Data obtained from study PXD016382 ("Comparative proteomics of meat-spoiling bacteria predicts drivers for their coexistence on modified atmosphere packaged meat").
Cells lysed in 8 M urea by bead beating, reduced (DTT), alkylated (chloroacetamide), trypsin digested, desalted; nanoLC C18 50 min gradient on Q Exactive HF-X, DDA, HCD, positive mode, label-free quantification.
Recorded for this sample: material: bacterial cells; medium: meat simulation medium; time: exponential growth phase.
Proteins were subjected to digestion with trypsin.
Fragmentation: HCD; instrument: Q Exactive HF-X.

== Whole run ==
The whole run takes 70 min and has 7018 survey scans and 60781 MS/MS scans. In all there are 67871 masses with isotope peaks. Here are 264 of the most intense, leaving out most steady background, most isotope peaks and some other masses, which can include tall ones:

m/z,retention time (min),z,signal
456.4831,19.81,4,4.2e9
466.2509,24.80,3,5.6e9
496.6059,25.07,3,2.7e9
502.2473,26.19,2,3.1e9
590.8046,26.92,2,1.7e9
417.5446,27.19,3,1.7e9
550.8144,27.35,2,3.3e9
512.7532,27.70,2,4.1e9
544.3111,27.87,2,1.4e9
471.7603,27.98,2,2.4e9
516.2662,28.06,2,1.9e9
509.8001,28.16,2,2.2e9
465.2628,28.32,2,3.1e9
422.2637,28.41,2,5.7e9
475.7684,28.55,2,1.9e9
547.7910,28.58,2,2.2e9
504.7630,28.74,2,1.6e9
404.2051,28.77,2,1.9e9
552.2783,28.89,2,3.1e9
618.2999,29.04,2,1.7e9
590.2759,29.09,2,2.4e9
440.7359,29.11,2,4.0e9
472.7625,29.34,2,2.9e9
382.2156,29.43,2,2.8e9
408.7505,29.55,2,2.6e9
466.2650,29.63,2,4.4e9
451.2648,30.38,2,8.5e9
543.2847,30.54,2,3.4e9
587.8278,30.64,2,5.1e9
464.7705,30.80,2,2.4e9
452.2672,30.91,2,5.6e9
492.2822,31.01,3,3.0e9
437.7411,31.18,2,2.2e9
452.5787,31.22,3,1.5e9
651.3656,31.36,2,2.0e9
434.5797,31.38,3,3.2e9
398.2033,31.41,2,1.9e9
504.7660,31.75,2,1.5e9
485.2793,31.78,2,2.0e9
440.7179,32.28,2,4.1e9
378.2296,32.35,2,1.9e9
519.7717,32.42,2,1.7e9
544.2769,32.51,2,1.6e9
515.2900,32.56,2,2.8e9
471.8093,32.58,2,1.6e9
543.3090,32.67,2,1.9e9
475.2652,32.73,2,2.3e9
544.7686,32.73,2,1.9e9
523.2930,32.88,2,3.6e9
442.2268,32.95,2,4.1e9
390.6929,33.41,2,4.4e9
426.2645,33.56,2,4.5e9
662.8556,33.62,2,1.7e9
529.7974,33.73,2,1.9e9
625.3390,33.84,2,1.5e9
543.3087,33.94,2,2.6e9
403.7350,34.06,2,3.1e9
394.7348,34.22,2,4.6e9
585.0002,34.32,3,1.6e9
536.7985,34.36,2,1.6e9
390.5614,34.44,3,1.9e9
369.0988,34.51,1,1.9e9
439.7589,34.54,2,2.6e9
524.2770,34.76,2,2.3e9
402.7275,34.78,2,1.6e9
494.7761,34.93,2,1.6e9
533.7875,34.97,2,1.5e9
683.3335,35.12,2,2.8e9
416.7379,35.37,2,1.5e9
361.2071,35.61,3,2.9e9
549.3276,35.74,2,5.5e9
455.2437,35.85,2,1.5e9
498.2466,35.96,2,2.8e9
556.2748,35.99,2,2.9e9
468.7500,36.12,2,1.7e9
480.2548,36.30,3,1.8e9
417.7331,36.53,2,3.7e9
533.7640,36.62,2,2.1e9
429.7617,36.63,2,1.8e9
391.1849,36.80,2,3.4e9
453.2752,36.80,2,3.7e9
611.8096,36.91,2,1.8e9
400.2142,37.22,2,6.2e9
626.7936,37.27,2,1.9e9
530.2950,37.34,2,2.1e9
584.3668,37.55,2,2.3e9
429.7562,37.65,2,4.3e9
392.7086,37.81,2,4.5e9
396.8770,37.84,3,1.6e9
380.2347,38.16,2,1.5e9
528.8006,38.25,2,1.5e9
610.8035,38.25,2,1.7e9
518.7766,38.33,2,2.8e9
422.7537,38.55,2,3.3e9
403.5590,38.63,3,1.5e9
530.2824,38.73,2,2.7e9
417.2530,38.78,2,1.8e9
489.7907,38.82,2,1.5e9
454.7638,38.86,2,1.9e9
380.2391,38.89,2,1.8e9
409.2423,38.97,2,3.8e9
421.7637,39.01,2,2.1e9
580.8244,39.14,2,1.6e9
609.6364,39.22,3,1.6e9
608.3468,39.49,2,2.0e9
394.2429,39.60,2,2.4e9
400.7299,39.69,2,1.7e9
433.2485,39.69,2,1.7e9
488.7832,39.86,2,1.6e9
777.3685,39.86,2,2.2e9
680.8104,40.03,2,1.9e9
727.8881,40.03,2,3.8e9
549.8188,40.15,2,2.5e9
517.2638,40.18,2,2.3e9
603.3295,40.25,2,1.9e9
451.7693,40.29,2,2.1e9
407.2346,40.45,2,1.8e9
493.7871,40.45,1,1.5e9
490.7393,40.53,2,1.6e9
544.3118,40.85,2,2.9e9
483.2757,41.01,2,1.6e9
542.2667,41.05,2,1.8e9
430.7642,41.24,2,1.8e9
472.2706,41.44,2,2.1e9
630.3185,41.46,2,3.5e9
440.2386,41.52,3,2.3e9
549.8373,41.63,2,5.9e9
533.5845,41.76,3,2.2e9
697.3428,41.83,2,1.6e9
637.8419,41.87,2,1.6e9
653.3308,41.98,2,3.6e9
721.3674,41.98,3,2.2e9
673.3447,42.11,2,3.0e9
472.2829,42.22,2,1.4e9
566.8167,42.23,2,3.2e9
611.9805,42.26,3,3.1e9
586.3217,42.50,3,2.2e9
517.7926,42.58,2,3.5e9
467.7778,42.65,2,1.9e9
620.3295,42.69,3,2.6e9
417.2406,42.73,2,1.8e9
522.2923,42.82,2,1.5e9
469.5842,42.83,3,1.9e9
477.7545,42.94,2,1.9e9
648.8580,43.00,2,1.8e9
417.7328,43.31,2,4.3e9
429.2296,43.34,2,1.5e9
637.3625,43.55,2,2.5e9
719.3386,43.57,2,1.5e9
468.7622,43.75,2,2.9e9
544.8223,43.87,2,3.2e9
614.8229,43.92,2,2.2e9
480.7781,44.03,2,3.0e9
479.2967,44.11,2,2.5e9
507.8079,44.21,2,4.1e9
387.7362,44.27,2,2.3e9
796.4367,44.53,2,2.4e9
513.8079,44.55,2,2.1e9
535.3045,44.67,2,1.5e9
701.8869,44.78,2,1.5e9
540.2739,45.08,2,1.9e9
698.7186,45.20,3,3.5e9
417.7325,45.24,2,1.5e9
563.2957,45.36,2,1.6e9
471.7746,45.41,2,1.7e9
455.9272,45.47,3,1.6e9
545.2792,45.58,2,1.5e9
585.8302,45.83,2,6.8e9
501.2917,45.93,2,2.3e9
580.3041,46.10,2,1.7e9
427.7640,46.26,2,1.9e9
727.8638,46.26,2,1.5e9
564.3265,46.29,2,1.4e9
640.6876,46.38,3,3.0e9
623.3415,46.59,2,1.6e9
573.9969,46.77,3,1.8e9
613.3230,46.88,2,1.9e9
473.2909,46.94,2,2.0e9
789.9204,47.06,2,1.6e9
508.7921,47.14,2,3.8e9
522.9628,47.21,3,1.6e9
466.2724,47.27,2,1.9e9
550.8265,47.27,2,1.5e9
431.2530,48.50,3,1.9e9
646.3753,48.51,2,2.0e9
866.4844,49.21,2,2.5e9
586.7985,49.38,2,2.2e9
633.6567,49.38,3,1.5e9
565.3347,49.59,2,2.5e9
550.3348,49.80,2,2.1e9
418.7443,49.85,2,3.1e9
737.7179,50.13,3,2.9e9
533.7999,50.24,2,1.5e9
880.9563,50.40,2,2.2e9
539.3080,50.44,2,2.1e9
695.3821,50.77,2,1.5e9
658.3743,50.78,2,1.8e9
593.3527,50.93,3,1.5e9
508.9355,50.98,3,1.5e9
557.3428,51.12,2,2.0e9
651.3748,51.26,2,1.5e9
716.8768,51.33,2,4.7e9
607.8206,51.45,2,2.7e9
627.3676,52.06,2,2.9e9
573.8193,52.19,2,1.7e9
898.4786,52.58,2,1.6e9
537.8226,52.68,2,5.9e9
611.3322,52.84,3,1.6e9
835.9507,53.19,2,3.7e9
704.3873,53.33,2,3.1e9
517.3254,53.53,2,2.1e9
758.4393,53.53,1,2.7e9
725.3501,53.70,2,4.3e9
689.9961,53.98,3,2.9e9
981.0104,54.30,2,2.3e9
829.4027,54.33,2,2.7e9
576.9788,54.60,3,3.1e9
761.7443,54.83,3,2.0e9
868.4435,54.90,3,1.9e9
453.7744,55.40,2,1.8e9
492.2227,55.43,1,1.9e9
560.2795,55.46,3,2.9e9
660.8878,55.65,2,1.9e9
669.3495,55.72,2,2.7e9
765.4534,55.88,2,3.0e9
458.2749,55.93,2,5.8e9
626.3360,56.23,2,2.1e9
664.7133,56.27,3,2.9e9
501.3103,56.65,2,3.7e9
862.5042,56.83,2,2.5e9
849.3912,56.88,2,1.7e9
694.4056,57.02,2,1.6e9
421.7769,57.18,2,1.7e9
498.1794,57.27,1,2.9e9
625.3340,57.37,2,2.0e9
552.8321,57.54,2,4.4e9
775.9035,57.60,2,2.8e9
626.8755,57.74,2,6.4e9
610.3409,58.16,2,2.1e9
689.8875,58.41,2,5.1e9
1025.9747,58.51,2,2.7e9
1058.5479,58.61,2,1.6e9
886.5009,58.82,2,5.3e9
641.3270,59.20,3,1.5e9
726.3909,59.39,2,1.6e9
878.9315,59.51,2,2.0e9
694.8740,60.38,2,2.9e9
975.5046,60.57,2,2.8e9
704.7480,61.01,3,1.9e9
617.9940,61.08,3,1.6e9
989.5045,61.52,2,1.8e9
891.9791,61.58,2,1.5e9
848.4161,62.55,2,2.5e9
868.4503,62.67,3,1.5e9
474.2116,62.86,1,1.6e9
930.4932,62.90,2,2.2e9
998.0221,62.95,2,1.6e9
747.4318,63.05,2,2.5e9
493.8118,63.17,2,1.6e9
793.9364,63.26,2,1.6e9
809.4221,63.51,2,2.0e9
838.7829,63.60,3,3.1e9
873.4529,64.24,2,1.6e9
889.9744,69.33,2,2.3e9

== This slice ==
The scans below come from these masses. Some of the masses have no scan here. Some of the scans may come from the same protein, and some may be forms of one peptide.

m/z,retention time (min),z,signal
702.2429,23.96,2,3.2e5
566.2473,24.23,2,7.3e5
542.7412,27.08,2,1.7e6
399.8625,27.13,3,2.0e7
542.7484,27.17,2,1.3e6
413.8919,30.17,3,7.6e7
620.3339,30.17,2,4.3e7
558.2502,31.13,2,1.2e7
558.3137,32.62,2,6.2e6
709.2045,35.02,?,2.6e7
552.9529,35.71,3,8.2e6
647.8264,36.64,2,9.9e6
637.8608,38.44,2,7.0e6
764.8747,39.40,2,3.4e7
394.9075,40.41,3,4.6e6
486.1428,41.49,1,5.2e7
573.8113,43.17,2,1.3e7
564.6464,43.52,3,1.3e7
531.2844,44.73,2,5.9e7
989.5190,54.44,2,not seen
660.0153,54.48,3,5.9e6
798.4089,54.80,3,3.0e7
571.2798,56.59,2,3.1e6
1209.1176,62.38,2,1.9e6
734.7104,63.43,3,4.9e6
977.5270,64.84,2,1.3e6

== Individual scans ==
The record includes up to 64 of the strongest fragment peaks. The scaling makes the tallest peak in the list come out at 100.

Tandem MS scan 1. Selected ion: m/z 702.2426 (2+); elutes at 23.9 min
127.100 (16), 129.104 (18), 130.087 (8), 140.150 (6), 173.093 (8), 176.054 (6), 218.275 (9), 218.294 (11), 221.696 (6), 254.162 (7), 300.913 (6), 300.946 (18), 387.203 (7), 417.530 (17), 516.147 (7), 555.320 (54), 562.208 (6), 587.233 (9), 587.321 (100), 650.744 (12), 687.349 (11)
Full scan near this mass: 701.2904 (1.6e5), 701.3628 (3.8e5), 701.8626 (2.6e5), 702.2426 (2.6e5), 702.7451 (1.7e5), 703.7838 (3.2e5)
Peak annotations: no ion series assigned
Call: none found

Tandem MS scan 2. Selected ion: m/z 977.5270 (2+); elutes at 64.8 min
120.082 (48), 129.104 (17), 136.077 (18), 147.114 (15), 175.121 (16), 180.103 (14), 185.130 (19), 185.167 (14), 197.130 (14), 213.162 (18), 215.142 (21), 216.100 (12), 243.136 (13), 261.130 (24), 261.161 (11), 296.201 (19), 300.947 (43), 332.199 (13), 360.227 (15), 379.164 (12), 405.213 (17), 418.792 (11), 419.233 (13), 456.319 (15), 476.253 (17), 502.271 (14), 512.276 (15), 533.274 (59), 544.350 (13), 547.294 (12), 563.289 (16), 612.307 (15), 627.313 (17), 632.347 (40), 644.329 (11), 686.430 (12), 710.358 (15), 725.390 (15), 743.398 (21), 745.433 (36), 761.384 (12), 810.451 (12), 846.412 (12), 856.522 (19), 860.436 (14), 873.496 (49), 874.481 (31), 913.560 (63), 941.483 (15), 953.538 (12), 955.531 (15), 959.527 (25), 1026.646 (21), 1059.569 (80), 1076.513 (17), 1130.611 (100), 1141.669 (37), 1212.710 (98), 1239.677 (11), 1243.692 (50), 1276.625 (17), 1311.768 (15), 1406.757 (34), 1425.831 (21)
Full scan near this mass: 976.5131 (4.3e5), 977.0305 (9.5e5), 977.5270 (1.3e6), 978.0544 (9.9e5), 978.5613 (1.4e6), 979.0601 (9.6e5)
Peak annotations: [(120.082, "immonium F"), (136.077, "immonium Y"), (175.121, "y1"), (185.130, "b2"), (185.167, "int. IV-CO"), (213.162, "int. IV"), (216.100, "int. SQ"), (332.199, "b3"), (379.164, "int. SQY"), (405.213, "y3"), (419.233, "b4"), (476.253, "y4"), (533.274, "y5"), (547.294, "b5"), (632.347, "y6"), (710.358, "b6"), (745.433, "y7"), (873.496, "y8"), (1059.569, "y9"), (1130.611, "y10"), (1243.692, "y11"), (1406.757, "y12")]
Call: LAFSQYLAWQIVGATER with an M+1 precursor
Probability: 0.99
Other candidates: n/a

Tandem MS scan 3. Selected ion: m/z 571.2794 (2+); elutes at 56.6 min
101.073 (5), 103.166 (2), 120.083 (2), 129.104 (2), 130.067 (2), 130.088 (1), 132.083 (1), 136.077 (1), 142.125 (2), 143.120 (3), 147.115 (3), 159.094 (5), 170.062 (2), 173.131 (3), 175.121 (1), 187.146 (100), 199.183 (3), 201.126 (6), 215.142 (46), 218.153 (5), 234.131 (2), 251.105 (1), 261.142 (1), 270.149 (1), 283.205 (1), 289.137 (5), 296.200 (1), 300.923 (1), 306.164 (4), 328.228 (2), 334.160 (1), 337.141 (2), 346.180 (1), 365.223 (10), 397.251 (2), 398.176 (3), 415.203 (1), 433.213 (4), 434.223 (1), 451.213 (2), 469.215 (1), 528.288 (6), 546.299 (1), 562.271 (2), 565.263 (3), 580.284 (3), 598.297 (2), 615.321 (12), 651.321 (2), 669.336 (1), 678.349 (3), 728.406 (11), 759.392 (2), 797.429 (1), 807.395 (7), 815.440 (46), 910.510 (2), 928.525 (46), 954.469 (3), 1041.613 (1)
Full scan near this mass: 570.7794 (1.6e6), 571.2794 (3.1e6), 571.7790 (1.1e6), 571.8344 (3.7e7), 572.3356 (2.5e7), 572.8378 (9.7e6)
Peak annotations: [(101.073, "immonium Q"), (120.083, "immonium F"), (159.094, "immonium W"), (175.121, "y1"), (306.164, "a2"), (334.160, "b2"), (434.223, "y3"), (469.215, "y7-NH3++"), (562.271, "parent-NH3++"), (565.263, "y4"), (678.349, "y5"), (807.395, "y6"), (954.469, "y7")]
Call: WFELMMQR with an M+1 precursor
Probability: 0.80
Other candidates: n/a

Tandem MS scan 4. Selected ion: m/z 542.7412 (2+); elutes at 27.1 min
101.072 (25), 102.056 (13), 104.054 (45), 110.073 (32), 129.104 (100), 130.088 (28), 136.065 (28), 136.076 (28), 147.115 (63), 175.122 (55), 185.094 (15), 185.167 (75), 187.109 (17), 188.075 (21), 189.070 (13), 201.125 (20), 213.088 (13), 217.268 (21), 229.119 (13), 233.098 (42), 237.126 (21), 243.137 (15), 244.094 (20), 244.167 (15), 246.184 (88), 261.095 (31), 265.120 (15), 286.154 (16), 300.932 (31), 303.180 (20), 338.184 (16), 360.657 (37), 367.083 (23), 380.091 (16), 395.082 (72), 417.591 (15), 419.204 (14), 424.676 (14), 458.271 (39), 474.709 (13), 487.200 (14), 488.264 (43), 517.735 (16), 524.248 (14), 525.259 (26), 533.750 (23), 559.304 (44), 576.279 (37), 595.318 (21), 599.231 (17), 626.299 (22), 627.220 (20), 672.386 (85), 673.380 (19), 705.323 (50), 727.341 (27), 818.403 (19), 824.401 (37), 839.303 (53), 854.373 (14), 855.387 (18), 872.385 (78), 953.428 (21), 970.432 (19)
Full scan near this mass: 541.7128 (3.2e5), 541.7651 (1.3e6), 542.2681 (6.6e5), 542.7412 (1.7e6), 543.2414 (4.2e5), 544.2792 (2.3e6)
Peak annotations: [(102.056, "immonium E"), (104.054, "immonium M"), (110.073, "immonium H"), (129.104, "y1-H2O"), (130.088, "y1-NH3"), (147.115, "y1"), (233.098, "a2"), (246.184, "y2"), (261.095, "b2"), (458.271, "y4"), (533.750, "parent-H2O++"), (595.318, "y5"), (599.231, "a5"), (627.220, "b5"), (824.401, "y7"), (839.303, "b7"), (953.428, "y8")]
Call: MENDHPDVK
Probability: 0.90
Other candidates: n/a

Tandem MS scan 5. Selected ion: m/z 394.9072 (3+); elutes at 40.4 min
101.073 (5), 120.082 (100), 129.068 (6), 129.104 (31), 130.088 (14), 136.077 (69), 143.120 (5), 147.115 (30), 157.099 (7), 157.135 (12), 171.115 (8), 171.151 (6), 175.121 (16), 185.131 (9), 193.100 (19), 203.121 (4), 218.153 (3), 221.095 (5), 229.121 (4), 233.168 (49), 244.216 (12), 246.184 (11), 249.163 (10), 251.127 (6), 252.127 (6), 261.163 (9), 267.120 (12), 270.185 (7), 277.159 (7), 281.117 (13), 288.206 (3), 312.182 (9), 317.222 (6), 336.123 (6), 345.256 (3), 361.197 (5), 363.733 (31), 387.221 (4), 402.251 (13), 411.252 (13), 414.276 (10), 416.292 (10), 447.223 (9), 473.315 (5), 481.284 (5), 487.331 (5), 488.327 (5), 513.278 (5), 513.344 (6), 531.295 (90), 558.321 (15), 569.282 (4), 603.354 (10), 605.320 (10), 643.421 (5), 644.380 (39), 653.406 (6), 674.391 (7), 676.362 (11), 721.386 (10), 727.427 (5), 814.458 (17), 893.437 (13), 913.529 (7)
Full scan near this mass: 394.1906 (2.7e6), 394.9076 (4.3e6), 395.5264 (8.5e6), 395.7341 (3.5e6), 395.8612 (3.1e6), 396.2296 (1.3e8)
Peak annotations: no ion series assigned
Call: unassigned

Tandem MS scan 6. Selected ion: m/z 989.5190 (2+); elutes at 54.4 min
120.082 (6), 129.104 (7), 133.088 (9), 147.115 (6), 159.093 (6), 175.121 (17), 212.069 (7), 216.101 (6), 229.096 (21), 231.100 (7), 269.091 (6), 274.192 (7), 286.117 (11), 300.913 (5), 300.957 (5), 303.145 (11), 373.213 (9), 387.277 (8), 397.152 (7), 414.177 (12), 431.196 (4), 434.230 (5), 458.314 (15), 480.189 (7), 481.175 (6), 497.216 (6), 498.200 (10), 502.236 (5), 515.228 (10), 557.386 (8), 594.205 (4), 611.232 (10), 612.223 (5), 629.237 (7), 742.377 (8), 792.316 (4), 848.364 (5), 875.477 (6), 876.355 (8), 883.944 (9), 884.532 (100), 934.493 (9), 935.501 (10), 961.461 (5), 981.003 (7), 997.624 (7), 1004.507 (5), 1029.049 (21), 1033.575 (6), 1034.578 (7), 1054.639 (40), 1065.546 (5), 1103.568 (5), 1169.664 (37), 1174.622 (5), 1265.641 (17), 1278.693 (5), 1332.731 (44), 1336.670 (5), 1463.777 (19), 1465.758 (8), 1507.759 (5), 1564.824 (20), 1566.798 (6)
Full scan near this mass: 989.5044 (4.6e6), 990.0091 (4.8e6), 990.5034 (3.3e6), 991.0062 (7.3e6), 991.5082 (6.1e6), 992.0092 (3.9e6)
Peak annotations: [(120.082, "immonium F"), (129.104, "y1-H2O"), (147.115, "y1"), (216.101, "b2"), (373.213, "y3"), (742.377, "y7"), (981.003, "parent-NH3++"), (1278.693, "y11")]
Call: SQLSHFYLFIGPSQPEK
Probability: 0.60
Other candidates: n/a

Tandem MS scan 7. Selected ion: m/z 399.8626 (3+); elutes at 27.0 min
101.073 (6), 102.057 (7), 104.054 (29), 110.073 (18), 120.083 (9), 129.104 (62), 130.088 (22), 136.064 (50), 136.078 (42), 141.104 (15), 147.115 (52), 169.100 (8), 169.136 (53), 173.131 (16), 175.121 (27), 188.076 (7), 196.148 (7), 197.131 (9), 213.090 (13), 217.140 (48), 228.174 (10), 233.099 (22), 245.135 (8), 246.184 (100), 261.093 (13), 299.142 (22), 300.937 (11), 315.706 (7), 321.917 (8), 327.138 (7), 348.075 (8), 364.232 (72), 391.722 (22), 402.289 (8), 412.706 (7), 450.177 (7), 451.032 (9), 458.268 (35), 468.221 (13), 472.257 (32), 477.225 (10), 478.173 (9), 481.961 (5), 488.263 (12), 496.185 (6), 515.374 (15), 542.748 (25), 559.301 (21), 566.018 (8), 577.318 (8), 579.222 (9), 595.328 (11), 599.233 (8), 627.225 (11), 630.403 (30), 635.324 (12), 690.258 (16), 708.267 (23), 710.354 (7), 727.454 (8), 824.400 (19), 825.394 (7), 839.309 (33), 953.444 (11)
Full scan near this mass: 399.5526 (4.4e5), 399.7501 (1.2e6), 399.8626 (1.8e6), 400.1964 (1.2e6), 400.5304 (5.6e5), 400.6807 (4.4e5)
Relative to scan 4, the neutral mass is about 113.10 Da heavier. Shared peaks include that scan's y1, y2, y4, y5, y7 and y8.
Peak annotations: [(102.057, "immonium E"), (104.054, "immonium M"), (110.073, "immonium H"), (129.104, "y1-H2O"), (130.088, "y1-NH3"), (147.115, "y1"), (217.140, "a2"), (228.174, "y2-H2O"), (245.135, "b2"), (246.184, "y2"), (412.706, "y7++"), (458.268, "y4"), (468.221, "y8-H2O++"), (477.225, "y8++"), (496.185, "int. ENDH"), (542.748, "y9++"), (577.318, "y5-H2O"), (595.328, "y5"), (710.354, "y6"), (824.400, "y7"), (953.444, "y8")]
Call: IMENDHPDVK
Probability: 0.99
Other candidates: n/a

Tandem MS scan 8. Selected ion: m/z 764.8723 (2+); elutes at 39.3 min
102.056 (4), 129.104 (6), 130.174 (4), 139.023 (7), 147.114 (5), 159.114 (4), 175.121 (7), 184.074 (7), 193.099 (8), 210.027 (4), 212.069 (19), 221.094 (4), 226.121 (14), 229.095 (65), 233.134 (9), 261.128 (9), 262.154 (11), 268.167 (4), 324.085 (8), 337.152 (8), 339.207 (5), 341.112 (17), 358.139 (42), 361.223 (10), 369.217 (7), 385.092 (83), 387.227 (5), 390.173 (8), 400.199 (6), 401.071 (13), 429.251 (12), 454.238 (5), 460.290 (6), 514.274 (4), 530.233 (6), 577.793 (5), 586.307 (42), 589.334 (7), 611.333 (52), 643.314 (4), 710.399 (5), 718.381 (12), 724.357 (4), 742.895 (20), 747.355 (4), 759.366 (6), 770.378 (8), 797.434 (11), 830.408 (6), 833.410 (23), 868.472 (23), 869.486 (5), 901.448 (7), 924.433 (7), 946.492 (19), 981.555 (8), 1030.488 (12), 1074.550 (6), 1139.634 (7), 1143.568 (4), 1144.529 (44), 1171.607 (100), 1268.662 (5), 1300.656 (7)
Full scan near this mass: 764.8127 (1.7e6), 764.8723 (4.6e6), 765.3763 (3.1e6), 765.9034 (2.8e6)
Peak annotations: [(102.056, "immonium E"), (175.121, "y1"), (212.069, "b2-NH3"), (226.121, "int. PQ"), (229.095, "b2"), (262.154, "y2"), (339.207, "int. PQL"), (341.112, "b3-NH3"), (358.139, "b3"), (361.223, "y3"), (454.238, "int. PQLD"), (460.290, "y4"), (577.793, "y10-NH3++"), (586.307, "y10++"), (589.334, "y5"), (718.381, "y6"), (833.410, "y7"), (946.492, "y8"), (1074.550, "y9"), (1171.607, "y10"), (1300.656, "y11")]
Call: NNEPQLDEEVVSR
Probability: 0.99
Other candidates: n/a
Likely also present: ATLTIEAASDQPANK [z=2] - y1 147.114, b4 387.227, y4 429.251, y7 759.366, y8 830.408, y9 901.448, y10 1030.488, y11 1143.568

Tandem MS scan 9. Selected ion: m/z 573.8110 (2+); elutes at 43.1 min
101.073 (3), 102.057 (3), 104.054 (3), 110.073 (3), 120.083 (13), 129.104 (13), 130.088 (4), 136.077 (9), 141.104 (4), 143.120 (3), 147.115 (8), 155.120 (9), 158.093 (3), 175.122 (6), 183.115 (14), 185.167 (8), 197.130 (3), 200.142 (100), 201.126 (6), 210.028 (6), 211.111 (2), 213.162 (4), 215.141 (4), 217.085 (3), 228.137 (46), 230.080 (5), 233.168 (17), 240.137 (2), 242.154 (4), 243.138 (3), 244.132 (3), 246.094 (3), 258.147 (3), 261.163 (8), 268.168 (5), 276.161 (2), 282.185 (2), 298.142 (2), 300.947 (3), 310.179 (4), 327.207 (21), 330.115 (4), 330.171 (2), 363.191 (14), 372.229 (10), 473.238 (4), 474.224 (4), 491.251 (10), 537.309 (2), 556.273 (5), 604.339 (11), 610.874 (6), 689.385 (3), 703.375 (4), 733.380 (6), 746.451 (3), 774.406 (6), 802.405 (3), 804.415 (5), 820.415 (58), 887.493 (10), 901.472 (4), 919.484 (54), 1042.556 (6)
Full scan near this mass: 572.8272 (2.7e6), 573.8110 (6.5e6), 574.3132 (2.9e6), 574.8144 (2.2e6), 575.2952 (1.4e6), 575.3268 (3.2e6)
Peak annotations: [(101.073, "immonium Q"), (102.057, "immonium E"), (129.104, "y1-H2O"), (130.088, "y1-NH3"), (147.115, "y1"), (185.167, "int. LV-CO"), (200.142, "a2"), (211.111, "b2-NH3"), (213.162, "int. LV"), (215.141, "int. EL-CO"), (217.085, "int. SE"), (228.137, "b2"), (242.154, "int. LQ"), (243.138, "int. EL"), (258.147, "y2-H2O"), (276.161, "y2"), (310.179, "b3-NH3"), (327.207, "b3"), (330.171, "int. SEL"), (363.191, "y3"), (473.238, "y4-H2O"), (474.224, "y4-NH3"), (491.251, "y4"), (604.339, "y5"), (733.380, "y6"), (802.405, "y7-H2O"), (820.415, "y7"), (901.472, "y8-H2O"), (919.484, "y8")]
Call: NLVSELQSEK
Probability: 0.50
Other candidates: NLVSEIQSEK [0.50]
Mass alone cannot separate the I and L versions.
Likely also present: FILATTEPQK [z=2] - b2 261.163, y3 372.229, y6 703.375, y7 774.406, y8 887.493

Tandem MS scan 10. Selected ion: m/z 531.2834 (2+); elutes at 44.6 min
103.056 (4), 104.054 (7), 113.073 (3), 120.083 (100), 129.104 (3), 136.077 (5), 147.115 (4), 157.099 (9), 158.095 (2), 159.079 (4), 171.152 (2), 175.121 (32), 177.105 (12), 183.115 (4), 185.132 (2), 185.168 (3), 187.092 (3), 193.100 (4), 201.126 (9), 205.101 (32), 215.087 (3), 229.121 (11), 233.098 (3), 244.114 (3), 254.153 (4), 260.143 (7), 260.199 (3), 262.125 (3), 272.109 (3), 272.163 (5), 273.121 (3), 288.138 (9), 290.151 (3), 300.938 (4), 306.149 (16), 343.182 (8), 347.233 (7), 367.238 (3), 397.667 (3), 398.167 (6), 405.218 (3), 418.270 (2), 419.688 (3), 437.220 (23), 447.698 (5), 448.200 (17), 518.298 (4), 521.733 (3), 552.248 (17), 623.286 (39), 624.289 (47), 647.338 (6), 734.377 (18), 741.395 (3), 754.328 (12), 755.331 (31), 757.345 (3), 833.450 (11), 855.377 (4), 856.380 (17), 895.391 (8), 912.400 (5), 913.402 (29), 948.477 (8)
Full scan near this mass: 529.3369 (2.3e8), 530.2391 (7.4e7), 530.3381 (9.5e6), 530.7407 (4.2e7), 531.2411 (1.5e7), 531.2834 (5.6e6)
Peak annotations: [(158.095, "y1-NH3"), (175.121, "y1"), (201.126, "a2"), (229.121, "b2"), (405.218, "y3"), (518.298, "y4"), (647.338, "y5"), (734.377, "y6"), (833.450, "y7"), (948.477, "y8")]
Call: LDVSELTER
Probability: 0.99
Other candidates: n/a
Likely also present: FGTMADFDR [z=2] - b2 205.101, y2 290.151, b3 306.149, y3 437.220, y4 552.248, y5 623.286, y6 754.328, y7 855.377, y8 912.400

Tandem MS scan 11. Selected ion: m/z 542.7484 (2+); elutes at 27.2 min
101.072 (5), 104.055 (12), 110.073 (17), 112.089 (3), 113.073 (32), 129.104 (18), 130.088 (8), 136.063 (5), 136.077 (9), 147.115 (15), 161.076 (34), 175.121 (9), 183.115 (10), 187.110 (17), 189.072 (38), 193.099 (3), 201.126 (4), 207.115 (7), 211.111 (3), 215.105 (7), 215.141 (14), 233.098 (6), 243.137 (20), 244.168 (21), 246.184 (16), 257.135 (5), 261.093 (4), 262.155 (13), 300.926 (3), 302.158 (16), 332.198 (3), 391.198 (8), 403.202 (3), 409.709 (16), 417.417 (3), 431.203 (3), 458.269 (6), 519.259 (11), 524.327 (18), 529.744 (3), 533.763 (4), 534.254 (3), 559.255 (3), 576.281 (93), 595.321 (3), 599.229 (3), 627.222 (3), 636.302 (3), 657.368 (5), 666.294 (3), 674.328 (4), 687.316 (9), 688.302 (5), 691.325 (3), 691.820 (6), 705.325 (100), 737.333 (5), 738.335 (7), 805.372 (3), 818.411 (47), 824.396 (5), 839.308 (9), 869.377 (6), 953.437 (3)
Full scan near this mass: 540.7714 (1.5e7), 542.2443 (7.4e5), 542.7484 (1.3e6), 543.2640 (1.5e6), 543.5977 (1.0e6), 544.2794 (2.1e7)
Same precursor as scan 4 and at about the same time. The peaks in common include that scan's b5, b7, y1, y2, y4, y5, y7 and y8.
Peak annotations: [(104.055, "immonium M"), (110.073, "immonium H"), (129.104, "y1-H2O"), (130.088, "y1-NH3"), (147.115, "y1"), (233.098, "a2"), (246.184, "y2"), (261.093, "b2"), (458.269, "y4"), (595.321, "y5"), (599.229, "a5"), (627.222, "b5"), (824.396, "y7"), (839.308, "b7"), (953.437, "y8")]
Call: MENDHPDVK
Probability: 0.80
Other candidates: n/a

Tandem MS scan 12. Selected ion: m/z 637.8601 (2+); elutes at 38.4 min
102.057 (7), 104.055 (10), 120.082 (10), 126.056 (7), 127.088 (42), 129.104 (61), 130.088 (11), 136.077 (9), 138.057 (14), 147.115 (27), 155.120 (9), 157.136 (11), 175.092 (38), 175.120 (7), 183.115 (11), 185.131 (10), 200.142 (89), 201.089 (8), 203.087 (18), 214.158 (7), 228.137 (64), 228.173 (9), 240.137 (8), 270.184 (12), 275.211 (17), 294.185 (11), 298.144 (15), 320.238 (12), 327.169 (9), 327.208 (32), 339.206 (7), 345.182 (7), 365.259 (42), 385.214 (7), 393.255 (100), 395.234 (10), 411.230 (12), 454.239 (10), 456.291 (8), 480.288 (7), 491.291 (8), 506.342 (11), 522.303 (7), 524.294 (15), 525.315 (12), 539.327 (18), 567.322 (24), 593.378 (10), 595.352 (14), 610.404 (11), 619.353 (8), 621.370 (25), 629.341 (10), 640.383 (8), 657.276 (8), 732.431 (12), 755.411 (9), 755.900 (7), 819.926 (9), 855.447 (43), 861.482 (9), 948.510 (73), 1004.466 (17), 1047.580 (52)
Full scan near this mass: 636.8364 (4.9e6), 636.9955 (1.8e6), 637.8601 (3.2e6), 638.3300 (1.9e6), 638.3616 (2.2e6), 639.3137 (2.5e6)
Peak annotations: [(102.057, "immonium E"), (129.104, "y1-H2O"), (130.088, "y1-NH3"), (147.115, "y1"), (200.142, "a2"), (228.137, "b2"), (275.211, "y2"), (327.169, "int. SEK-H2O"), (327.208, "b3"), (345.182, "int. SEK"), (491.291, "y4"), (524.294, "y9++"), (619.353, "y5"), (629.341, "parent-NH3++"), (732.431, "y6"), (861.482, "y7"), (948.510, "y8"), (1047.580, "y9")]
Call: NLVSELQSEKK
Probability: 0.50
Other candidates: NLVSEIQSEKK [0.50]
Mass alone cannot separate the I and L versions.

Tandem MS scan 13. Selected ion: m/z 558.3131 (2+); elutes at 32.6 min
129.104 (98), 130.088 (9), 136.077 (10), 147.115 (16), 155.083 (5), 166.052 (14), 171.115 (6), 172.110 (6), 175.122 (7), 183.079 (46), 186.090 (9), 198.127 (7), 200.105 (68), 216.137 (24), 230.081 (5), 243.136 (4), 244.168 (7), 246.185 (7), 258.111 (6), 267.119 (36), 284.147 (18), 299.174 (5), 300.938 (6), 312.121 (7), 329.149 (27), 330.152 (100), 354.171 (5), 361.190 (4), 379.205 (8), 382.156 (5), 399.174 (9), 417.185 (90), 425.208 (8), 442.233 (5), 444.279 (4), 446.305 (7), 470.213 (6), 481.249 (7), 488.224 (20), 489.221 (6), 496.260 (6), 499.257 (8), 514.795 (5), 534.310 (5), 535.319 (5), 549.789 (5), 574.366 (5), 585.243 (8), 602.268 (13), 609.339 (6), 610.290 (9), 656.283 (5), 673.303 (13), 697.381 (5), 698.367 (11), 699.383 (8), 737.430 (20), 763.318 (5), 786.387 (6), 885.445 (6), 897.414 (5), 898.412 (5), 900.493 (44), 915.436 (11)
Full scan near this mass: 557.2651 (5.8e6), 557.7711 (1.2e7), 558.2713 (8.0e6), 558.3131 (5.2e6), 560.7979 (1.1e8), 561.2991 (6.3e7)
Peak annotations: [(129.104, "y1-H2O"), (130.088, "y1-NH3"), (136.077, "immonium Y"), (147.115, "y1"), (198.127, "b2-H2O"), (216.137, "b2"), (246.185, "y2"), (361.190, "b3-H2O"), (379.205, "b3"), (442.233, "y7-NH3++"), (446.305, "y4"), (514.795, "y8++"), (574.366, "y5"), (737.430, "y6"), (900.493, "y7")]
Call: SKYYQSIVK
Probability: 0.99
Other candidates: n/a

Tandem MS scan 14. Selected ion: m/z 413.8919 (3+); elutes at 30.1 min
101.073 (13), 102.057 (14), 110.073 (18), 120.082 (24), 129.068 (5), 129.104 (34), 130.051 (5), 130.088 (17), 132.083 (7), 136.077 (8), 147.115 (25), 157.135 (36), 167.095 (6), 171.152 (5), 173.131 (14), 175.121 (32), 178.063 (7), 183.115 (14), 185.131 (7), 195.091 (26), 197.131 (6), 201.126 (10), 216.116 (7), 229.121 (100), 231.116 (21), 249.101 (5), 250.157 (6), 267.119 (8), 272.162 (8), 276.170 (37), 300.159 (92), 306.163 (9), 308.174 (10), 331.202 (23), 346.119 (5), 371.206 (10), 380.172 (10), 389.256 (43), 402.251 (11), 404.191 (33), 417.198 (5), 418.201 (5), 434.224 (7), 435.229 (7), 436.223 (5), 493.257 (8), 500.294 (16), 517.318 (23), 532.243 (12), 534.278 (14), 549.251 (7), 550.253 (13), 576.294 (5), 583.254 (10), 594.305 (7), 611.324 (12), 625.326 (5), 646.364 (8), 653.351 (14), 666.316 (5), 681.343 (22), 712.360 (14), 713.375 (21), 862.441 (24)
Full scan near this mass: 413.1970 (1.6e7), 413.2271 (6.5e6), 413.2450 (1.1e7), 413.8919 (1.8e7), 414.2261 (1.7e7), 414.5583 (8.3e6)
Peak annotations: [(101.073, "immonium Q"), (102.057, "immonium E"), (110.073, "immonium H"), (175.121, "y1"), (250.157, "y4-H2O++"), (276.170, "y2"), (380.172, "b3"), (389.256, "y3"), (493.257, "b4"), (500.294, "y4-NH3"), (517.318, "y4"), (576.294, "b5-H2O"), (594.305, "b5"), (646.364, "y5")]
Call: NQHLTEQLTR
Probability: 0.99
Other candidates: n/a

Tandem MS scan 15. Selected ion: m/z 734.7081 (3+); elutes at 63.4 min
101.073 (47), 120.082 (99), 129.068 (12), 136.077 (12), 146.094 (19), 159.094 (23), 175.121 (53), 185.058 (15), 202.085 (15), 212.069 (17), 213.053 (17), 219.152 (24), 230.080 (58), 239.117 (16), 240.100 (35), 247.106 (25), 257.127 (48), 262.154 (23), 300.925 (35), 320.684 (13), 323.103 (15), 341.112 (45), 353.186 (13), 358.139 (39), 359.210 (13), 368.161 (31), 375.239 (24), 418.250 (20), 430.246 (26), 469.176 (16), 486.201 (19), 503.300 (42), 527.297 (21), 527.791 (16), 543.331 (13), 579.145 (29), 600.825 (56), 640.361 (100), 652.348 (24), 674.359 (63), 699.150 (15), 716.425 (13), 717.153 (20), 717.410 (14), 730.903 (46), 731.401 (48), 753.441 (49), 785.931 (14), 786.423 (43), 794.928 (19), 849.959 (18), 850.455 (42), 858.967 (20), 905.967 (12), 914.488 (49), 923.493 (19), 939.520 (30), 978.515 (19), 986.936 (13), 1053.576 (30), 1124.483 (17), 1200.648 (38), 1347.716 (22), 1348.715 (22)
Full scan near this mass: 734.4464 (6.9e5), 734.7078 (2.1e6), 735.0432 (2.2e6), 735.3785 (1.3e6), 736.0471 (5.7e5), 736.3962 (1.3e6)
Peak annotations: [(101.073, "immonium Q"), (120.082, "immonium F"), (159.094, "immonium W"), (175.121, "y1"), (202.085, "a2"), (212.069, "b2-H2O"), (213.053, "b2-NH3"), (230.080, "b2"), (257.127, "int. QQ"), (262.154, "y2"), (320.684, "y5++"), (341.112, "b3-NH3"), (358.139, "b3"), (375.239, "y3"), (469.176, "b4-NH3"), (486.201, "b4"), (503.300, "y4"), (600.825, "y9++"), (640.361, "y5"), (674.359, "y10++"), (730.903, "y11++"), (731.401, "y11++ iso1"), (753.441, "y6"), (785.931, "y12-H2O++"), (786.423, "y12-NH3++"), (794.928, "y12++"), (849.959, "y13-H2O++"), (850.455, "y13-NH3++"), (858.967, "y13++"), (914.488, "y14-NH3++"), (939.520, "y7"), (978.515, "y15-NH3++"), (1053.576, "y8"), (1200.648, "y9"), (1347.716, "y10"), (1348.715, "y10 iso1")]
Call: DNQQQQLFFNWLHQLSR
Probability: 0.99
Other candidates: n/a

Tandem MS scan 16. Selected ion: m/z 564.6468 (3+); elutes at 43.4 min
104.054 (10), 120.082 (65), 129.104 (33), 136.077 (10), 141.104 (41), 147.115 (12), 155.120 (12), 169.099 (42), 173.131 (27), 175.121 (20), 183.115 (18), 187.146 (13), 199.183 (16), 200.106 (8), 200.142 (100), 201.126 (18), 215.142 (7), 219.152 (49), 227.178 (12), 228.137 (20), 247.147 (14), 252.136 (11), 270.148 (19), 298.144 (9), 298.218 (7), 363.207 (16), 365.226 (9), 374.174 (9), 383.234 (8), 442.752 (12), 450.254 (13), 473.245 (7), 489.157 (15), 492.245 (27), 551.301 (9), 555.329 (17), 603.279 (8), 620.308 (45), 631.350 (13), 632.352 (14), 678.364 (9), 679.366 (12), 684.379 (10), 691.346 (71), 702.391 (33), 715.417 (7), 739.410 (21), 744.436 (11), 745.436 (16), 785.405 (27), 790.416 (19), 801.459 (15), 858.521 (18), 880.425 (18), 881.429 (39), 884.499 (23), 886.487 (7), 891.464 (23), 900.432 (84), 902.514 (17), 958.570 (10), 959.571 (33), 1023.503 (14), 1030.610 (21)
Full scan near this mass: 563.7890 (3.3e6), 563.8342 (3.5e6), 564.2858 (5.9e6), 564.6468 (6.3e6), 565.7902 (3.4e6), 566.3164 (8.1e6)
Peak annotations: [(120.082, "immonium F"), (175.121, "y1"), (363.207, "y3"), (442.752, "b8-H2O++"), (492.245, "y4"), (603.279, "y5-NH3"), (620.308, "y5"), (684.379, "b6-H2O"), (691.346, "y6"), (702.391, "b6"), (790.416, "y7"), (801.459, "b7"), (884.499, "b8-H2O"), (891.464, "y8"), (902.514, "b8")]
Call: ALKP(+15.99)EFVTVAQESTR
Probability: 0.55
Other candidates: n/a

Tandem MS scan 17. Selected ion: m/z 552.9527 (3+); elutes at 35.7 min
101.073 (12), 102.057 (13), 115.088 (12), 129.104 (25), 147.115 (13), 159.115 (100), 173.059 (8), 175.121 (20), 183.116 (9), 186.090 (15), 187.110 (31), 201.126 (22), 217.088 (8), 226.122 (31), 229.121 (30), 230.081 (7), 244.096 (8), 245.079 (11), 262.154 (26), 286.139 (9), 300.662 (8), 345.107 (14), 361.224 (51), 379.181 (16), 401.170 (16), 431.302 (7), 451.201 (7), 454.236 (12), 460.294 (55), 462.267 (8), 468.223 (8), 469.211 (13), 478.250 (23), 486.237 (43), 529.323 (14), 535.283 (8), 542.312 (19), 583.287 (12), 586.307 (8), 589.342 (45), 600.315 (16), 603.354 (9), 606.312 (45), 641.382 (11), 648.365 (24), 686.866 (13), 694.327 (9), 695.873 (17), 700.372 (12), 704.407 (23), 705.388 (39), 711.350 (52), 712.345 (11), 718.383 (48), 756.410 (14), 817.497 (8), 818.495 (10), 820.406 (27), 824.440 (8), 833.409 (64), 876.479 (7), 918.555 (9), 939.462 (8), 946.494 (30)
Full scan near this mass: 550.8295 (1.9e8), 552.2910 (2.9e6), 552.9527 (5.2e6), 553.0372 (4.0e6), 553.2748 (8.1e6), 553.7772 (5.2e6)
Compared with scan 8, this peptide measures about 128.11 Da heavier. The peaks in common include that scan's y2, y3, y4, y5, y6, y7, y8 and y10++. Shifted by that mass: that scan's b3 to 486.237 (b4 here).
Peak annotations: [(101.073, "immonium Q"), (102.057, "immonium E"), (159.115, "int. VS-CO"), (175.121, "y1"), (187.110, "int. VS"), (201.126, "int. LD-CO"), (226.122, "b2-NH3"), (229.121, "int. LD"), (244.096, "int. NE"), (245.079, "int. DE"), (262.154, "y2"), (361.224, "y3"), (454.236, "int. PQLD"), (460.294, "y4"), (468.223, "b4-H2O"), (469.211, "b4-NH3"), (486.237, "b4"), (583.287, "b5"), (586.307, "y10++"), (589.342, "y5"), (694.327, "b6-NH3"), (700.372, "y6-H2O"), (711.350, "b6"), (718.383, "y6"), (824.440, "b7"), (833.409, "y7"), (939.462, "b8"), (946.494, "y8")]
Call: KNNEPQLDEEVVSR
Probability: 0.99
Other candidates: n/a
Likely also present: GDLDVQVM(+15.99)GR [z=2] - b2 173.059, y3 379.181, b4 401.170, y4 478.250, y5 606.312, y7 820.406

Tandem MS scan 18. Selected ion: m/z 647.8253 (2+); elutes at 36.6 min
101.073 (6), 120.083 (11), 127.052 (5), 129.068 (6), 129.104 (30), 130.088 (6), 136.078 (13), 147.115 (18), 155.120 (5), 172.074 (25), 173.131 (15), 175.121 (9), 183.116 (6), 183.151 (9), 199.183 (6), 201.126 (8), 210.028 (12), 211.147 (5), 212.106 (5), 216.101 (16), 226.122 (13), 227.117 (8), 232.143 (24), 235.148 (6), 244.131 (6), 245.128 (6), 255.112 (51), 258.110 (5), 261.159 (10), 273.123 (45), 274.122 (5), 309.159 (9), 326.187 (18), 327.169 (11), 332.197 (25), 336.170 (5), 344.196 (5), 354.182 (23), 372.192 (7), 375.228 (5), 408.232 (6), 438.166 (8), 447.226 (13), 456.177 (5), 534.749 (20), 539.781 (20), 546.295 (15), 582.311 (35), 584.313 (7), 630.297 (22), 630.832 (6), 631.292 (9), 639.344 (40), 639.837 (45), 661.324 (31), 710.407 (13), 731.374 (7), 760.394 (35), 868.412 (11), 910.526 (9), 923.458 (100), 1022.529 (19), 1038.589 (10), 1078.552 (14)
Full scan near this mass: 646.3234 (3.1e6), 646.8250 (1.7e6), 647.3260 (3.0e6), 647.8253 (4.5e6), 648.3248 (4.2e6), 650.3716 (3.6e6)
Peak annotations: [(101.073, "immonium Q"), (129.104, "y1-H2O"), (130.088, "y1-NH3"), (136.078, "immonium Y"), (147.115, "y1"), (172.074, "b2"), (173.131, "int. TV-CO"), (183.116, "int. TV-H2O"), (201.126, "int. TV"), (216.101, "int. NT"), (245.128, "a3"), (255.112, "b3-H2O"), (273.123, "b3"), (332.197, "y3"), (344.196, "a4"), (354.182, "b4-H2O"), (372.192, "b4"), (447.226, "y4"), (546.295, "y5"), (661.324, "y6"), (760.394, "y7"), (923.458, "y8"), (1022.529, "y9")]
Call: GNTVYVDVDGQK
Probability: 0.99
Other candidates: n/a
Likely also present: QEQSLKPFYR [z=2] - y1 175.121, b2 258.110, y4 582.311, y5 710.407, y7 910.526, y8 1038.589

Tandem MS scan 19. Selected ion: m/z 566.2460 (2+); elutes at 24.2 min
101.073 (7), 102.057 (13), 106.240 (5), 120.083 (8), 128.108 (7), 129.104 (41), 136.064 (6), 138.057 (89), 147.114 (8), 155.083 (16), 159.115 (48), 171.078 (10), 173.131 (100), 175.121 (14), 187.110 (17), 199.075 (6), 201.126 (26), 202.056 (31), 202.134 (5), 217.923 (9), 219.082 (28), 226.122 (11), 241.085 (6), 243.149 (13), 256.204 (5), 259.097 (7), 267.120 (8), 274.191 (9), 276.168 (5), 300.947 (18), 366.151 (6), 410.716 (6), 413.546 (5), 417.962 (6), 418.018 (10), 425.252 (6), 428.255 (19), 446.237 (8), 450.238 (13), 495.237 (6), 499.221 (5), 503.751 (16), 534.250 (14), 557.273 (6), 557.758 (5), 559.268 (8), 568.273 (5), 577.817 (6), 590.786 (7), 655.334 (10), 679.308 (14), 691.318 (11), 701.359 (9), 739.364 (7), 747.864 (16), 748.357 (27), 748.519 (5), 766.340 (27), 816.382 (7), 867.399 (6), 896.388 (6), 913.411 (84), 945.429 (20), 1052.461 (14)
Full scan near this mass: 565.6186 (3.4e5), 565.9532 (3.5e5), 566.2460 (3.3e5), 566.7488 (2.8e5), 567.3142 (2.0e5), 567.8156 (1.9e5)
Peak annotations: [(120.083, "immonium F"), (155.083, "b2-CH4SO"), (175.121, "y1"), (219.082, "b2"), (276.168, "y2"), (366.151, "b3"), (450.238, "y4"), (534.250, "parent-CH4SO++"), (679.308, "y6"), (766.340, "y7"), (896.388, "y8-NH3"), (913.411, "y8")]
Call: AM(+15.99)FSNDSSTR
Probability: 0.99
Other candidates: n/a

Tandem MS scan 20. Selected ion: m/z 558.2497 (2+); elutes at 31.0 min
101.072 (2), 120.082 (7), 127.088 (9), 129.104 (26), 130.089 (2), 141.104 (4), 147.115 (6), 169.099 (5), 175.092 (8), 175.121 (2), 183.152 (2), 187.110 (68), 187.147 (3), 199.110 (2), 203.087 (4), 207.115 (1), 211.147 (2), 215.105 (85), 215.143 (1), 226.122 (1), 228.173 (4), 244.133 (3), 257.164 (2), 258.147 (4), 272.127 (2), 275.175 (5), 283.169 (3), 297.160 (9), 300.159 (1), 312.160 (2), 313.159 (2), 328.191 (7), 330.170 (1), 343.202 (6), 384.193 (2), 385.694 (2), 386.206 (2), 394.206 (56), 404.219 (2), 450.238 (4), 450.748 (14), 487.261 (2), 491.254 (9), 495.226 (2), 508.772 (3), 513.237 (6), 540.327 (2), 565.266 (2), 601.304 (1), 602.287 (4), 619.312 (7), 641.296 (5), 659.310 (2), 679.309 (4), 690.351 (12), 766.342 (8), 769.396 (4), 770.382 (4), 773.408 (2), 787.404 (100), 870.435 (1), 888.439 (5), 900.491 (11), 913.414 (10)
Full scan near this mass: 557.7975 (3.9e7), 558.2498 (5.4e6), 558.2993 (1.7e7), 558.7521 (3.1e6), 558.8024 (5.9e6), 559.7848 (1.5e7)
Against scan 19, the neutral mass is about 15.99 Da lighter. The peaks in common include that scan's y1, y4, y6, y7 and y8. Moved by the same mass: that scan's b2 to 203.087.
Peak annotations: [(120.082, "immonium F"), (175.092, "a2"), (175.121, "y1"), (203.087, "b2"), (450.238, "y4"), (565.266, "y5"), (679.309, "y6"), (766.342, "y7"), (913.414, "y8")]
Call: AMFSNDSSTR
Probability: 0.90
Other candidates: n/a
Likely also present: DVLPAQSEQK [z=2] - y1 147.115, b2 215.105, y2 275.175, b3 328.191, y3 404.219, y4 491.254, y5 619.312, y6 690.351, y7 787.404, y8 900.491

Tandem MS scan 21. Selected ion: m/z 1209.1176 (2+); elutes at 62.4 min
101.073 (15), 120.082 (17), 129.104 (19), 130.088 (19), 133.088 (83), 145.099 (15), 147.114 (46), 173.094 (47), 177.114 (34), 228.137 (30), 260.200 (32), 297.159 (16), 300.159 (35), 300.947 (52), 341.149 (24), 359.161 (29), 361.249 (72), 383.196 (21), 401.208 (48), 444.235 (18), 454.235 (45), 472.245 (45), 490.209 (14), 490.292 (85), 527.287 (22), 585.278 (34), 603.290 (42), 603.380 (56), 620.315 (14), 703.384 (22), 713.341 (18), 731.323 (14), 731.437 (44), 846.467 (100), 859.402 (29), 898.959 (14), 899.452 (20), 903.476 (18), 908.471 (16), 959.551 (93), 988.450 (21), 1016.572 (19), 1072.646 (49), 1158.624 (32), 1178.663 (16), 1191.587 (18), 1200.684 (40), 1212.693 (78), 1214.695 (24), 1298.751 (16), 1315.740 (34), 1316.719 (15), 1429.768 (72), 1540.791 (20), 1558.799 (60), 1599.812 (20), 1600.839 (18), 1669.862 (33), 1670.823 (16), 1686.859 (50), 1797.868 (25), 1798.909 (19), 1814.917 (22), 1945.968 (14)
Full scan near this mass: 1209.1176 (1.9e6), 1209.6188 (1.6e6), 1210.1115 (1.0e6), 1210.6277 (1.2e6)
Peak annotations: [(101.073, "immonium Q"), (129.104, "y1-H2O"), (130.088, "y1-NH3"), (145.099, "a2"), (147.114, "y1"), (173.094, "b2"), (260.200, "y2"), (300.159, "int. ALD"), (361.249, "y3"), (383.196, "b4-H2O"), (401.208, "b4"), (454.235, "b5-H2O"), (472.245, "b5"), (490.292, "y4"), (585.278, "b6-H2O"), (603.290, "b6"), (603.380, "y5"), (713.341, "b7-H2O"), (731.437, "y6"), (846.467, "y7"), (859.402, "b8"), (898.959, "y15-H2O++"), (899.452, "y15-NH3++"), (959.551, "y8"), (988.450, "b9"), (1072.646, "y9"), (1200.684, "y10"), (1315.740, "y11"), (1429.768, "y12"), (1540.791, "y13-H2O"), (1558.799, "y13"), (1669.862, "y14-NH3"), (1686.859, "y14"), (1814.917, "y15"), (1945.968, "y16")]
Call: TALDAMQQENDQLLDQLETLK
Probability: 0.99
Other candidates: n/a

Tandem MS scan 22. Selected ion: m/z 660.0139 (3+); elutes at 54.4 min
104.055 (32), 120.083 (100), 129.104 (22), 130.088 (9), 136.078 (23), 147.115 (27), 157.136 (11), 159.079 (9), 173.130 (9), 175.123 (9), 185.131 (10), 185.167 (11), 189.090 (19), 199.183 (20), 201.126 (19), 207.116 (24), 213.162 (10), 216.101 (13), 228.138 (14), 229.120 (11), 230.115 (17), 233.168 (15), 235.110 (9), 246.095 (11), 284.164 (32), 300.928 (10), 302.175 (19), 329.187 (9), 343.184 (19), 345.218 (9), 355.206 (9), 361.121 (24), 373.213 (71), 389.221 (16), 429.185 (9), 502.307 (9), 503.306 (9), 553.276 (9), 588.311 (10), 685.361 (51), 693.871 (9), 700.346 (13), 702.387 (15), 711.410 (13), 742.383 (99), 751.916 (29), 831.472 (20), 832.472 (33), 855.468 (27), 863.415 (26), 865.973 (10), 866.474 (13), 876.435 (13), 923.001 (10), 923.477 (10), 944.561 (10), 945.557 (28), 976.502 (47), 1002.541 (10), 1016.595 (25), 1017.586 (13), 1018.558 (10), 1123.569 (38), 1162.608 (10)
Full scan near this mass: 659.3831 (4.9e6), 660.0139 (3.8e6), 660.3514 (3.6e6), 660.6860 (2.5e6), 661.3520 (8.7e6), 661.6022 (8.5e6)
Peak annotations: [(120.083, "immonium F"), (129.104, "y1-H2O"), (130.088, "y1-NH3"), (136.078, "immonium Y"), (147.115, "y1"), (173.130, "int. LS-CO"), (201.126, "int. LS"), (216.101, "b2"), (329.187, "b3"), (343.184, "y6++"), (355.206, "y3-H2O"), (373.213, "y3"), (553.276, "b5"), (588.311, "y5"), (685.361, "y6"), (700.346, "b6"), (742.383, "y7"), (855.468, "y8"), (863.415, "b7"), (976.502, "b8"), (1002.541, "y9"), (1123.569, "b9")]
Call: SQLSHFYLFIGPSQPEK
Probability: 0.99
Other candidates: n/a
Likely also present: TSLAIDTILNQK [z=2] - b2 189.090, b3 302.175, y3 389.221, y4 502.307, y7 831.472

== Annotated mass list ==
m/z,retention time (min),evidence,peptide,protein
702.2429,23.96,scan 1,no label,-
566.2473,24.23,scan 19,AM(+15.99)FSNDSSTR,Replication protein B (A0ABM9V8P6)
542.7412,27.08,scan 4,MENDHPDVK,DNA polymerase III subunit delta (A0AB35G1U0)
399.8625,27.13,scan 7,IMENDHPDVK,DNA polymerase III subunit delta (A0AB35G1U0)
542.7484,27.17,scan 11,MENDHPDVK (uncertain),"DNA polymerase III subunit delta (A0AB35G1U0), if the peptide is right"
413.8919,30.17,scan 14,NQHLTEQLTR,Uncharacterized protein (A0AB35G042)
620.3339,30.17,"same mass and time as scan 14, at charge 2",NQHLTEQLTR,Uncharacterized protein (A0AB35G042)
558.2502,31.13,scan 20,AMFSNDSSTR,Replication protein B (A0ABM9V8P6)
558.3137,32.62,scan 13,SKYYQSIVK,Uncharacterized protein (A0AB35G042)
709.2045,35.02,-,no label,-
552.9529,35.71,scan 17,KNNEPQLDEEVVSR,Uncharacterized protein (A0AB35G042)
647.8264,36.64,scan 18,GNTVYVDVDGQK,Replication protein B (A0ABM9V8P6)
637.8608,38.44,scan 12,NLVSELQSEKK (I or L uncertain),Replication protein B (A0ABM9V8P6)
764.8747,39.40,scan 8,NNEPQLDEEVVSR,Uncharacterized protein (A0AB35G042)
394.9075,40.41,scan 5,no label,-
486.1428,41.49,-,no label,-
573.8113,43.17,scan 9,NLVSELQSEK (I or L uncertain),Replication protein B (A0ABM9V8P6)
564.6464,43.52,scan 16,ALKP(+15.99)EFVTVAQESTR (uncertain),"DNA polymerase III subunit delta (A0AB35G1U0), if the peptide is right"
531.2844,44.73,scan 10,LDVSELTER,Uncharacterized protein (A0AB35G042)
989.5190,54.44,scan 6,SQLSHFYLFIGPSQPEK (uncertain),"DNA polymerase III subunit delta (A0AB35G1U0), if the peptide is right"
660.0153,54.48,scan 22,SQLSHFYLFIGPSQPEK,DNA polymerase III subunit delta (A0AB35G1U0)
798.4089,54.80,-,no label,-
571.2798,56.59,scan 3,WFELMMQR with an M+1 precursor (uncertain),"DNA polymerase III subunit delta (A0AB35G1U0), if the peptide is right"
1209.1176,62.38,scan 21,TALDAMQQENDQLLDQLETLK,Uncharacterized protein (A0AB35G042)
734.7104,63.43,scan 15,DNQQQQLFFNWLHQLSR,DNA polymerase III subunit delta (A0AB35G1U0)
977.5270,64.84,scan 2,LAFSQYLAWQIVGATER with an M+1 precursor,DNA polymerase III subunit delta (A0AB35G1U0)

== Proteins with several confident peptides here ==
- Scans 2, 4, 7, 15 and 22: 5 peptides of DNA polymerase III subunit delta (KII88_08775, A0AB35G1U0). These scans cover residues 27-60, 65-74 and 220-236 of its 307 residues. Scans 3, 6, 11 and 16 may belong here too.
- Scans 8, 10, 13, 14, 17 and 21: 6 peptides of Uncharacterized protein (KII88_07275, A0AB35G042). These scans cover residues 9-71 of its 117 residues.
- Scans 9, 12, 18, 19 and 20: 4 peptides of Replication protein B (C122C_0757, A0ABM9V8P6). These scans cover residues 42-53, 57-66 and 93-103 of its 129 residues.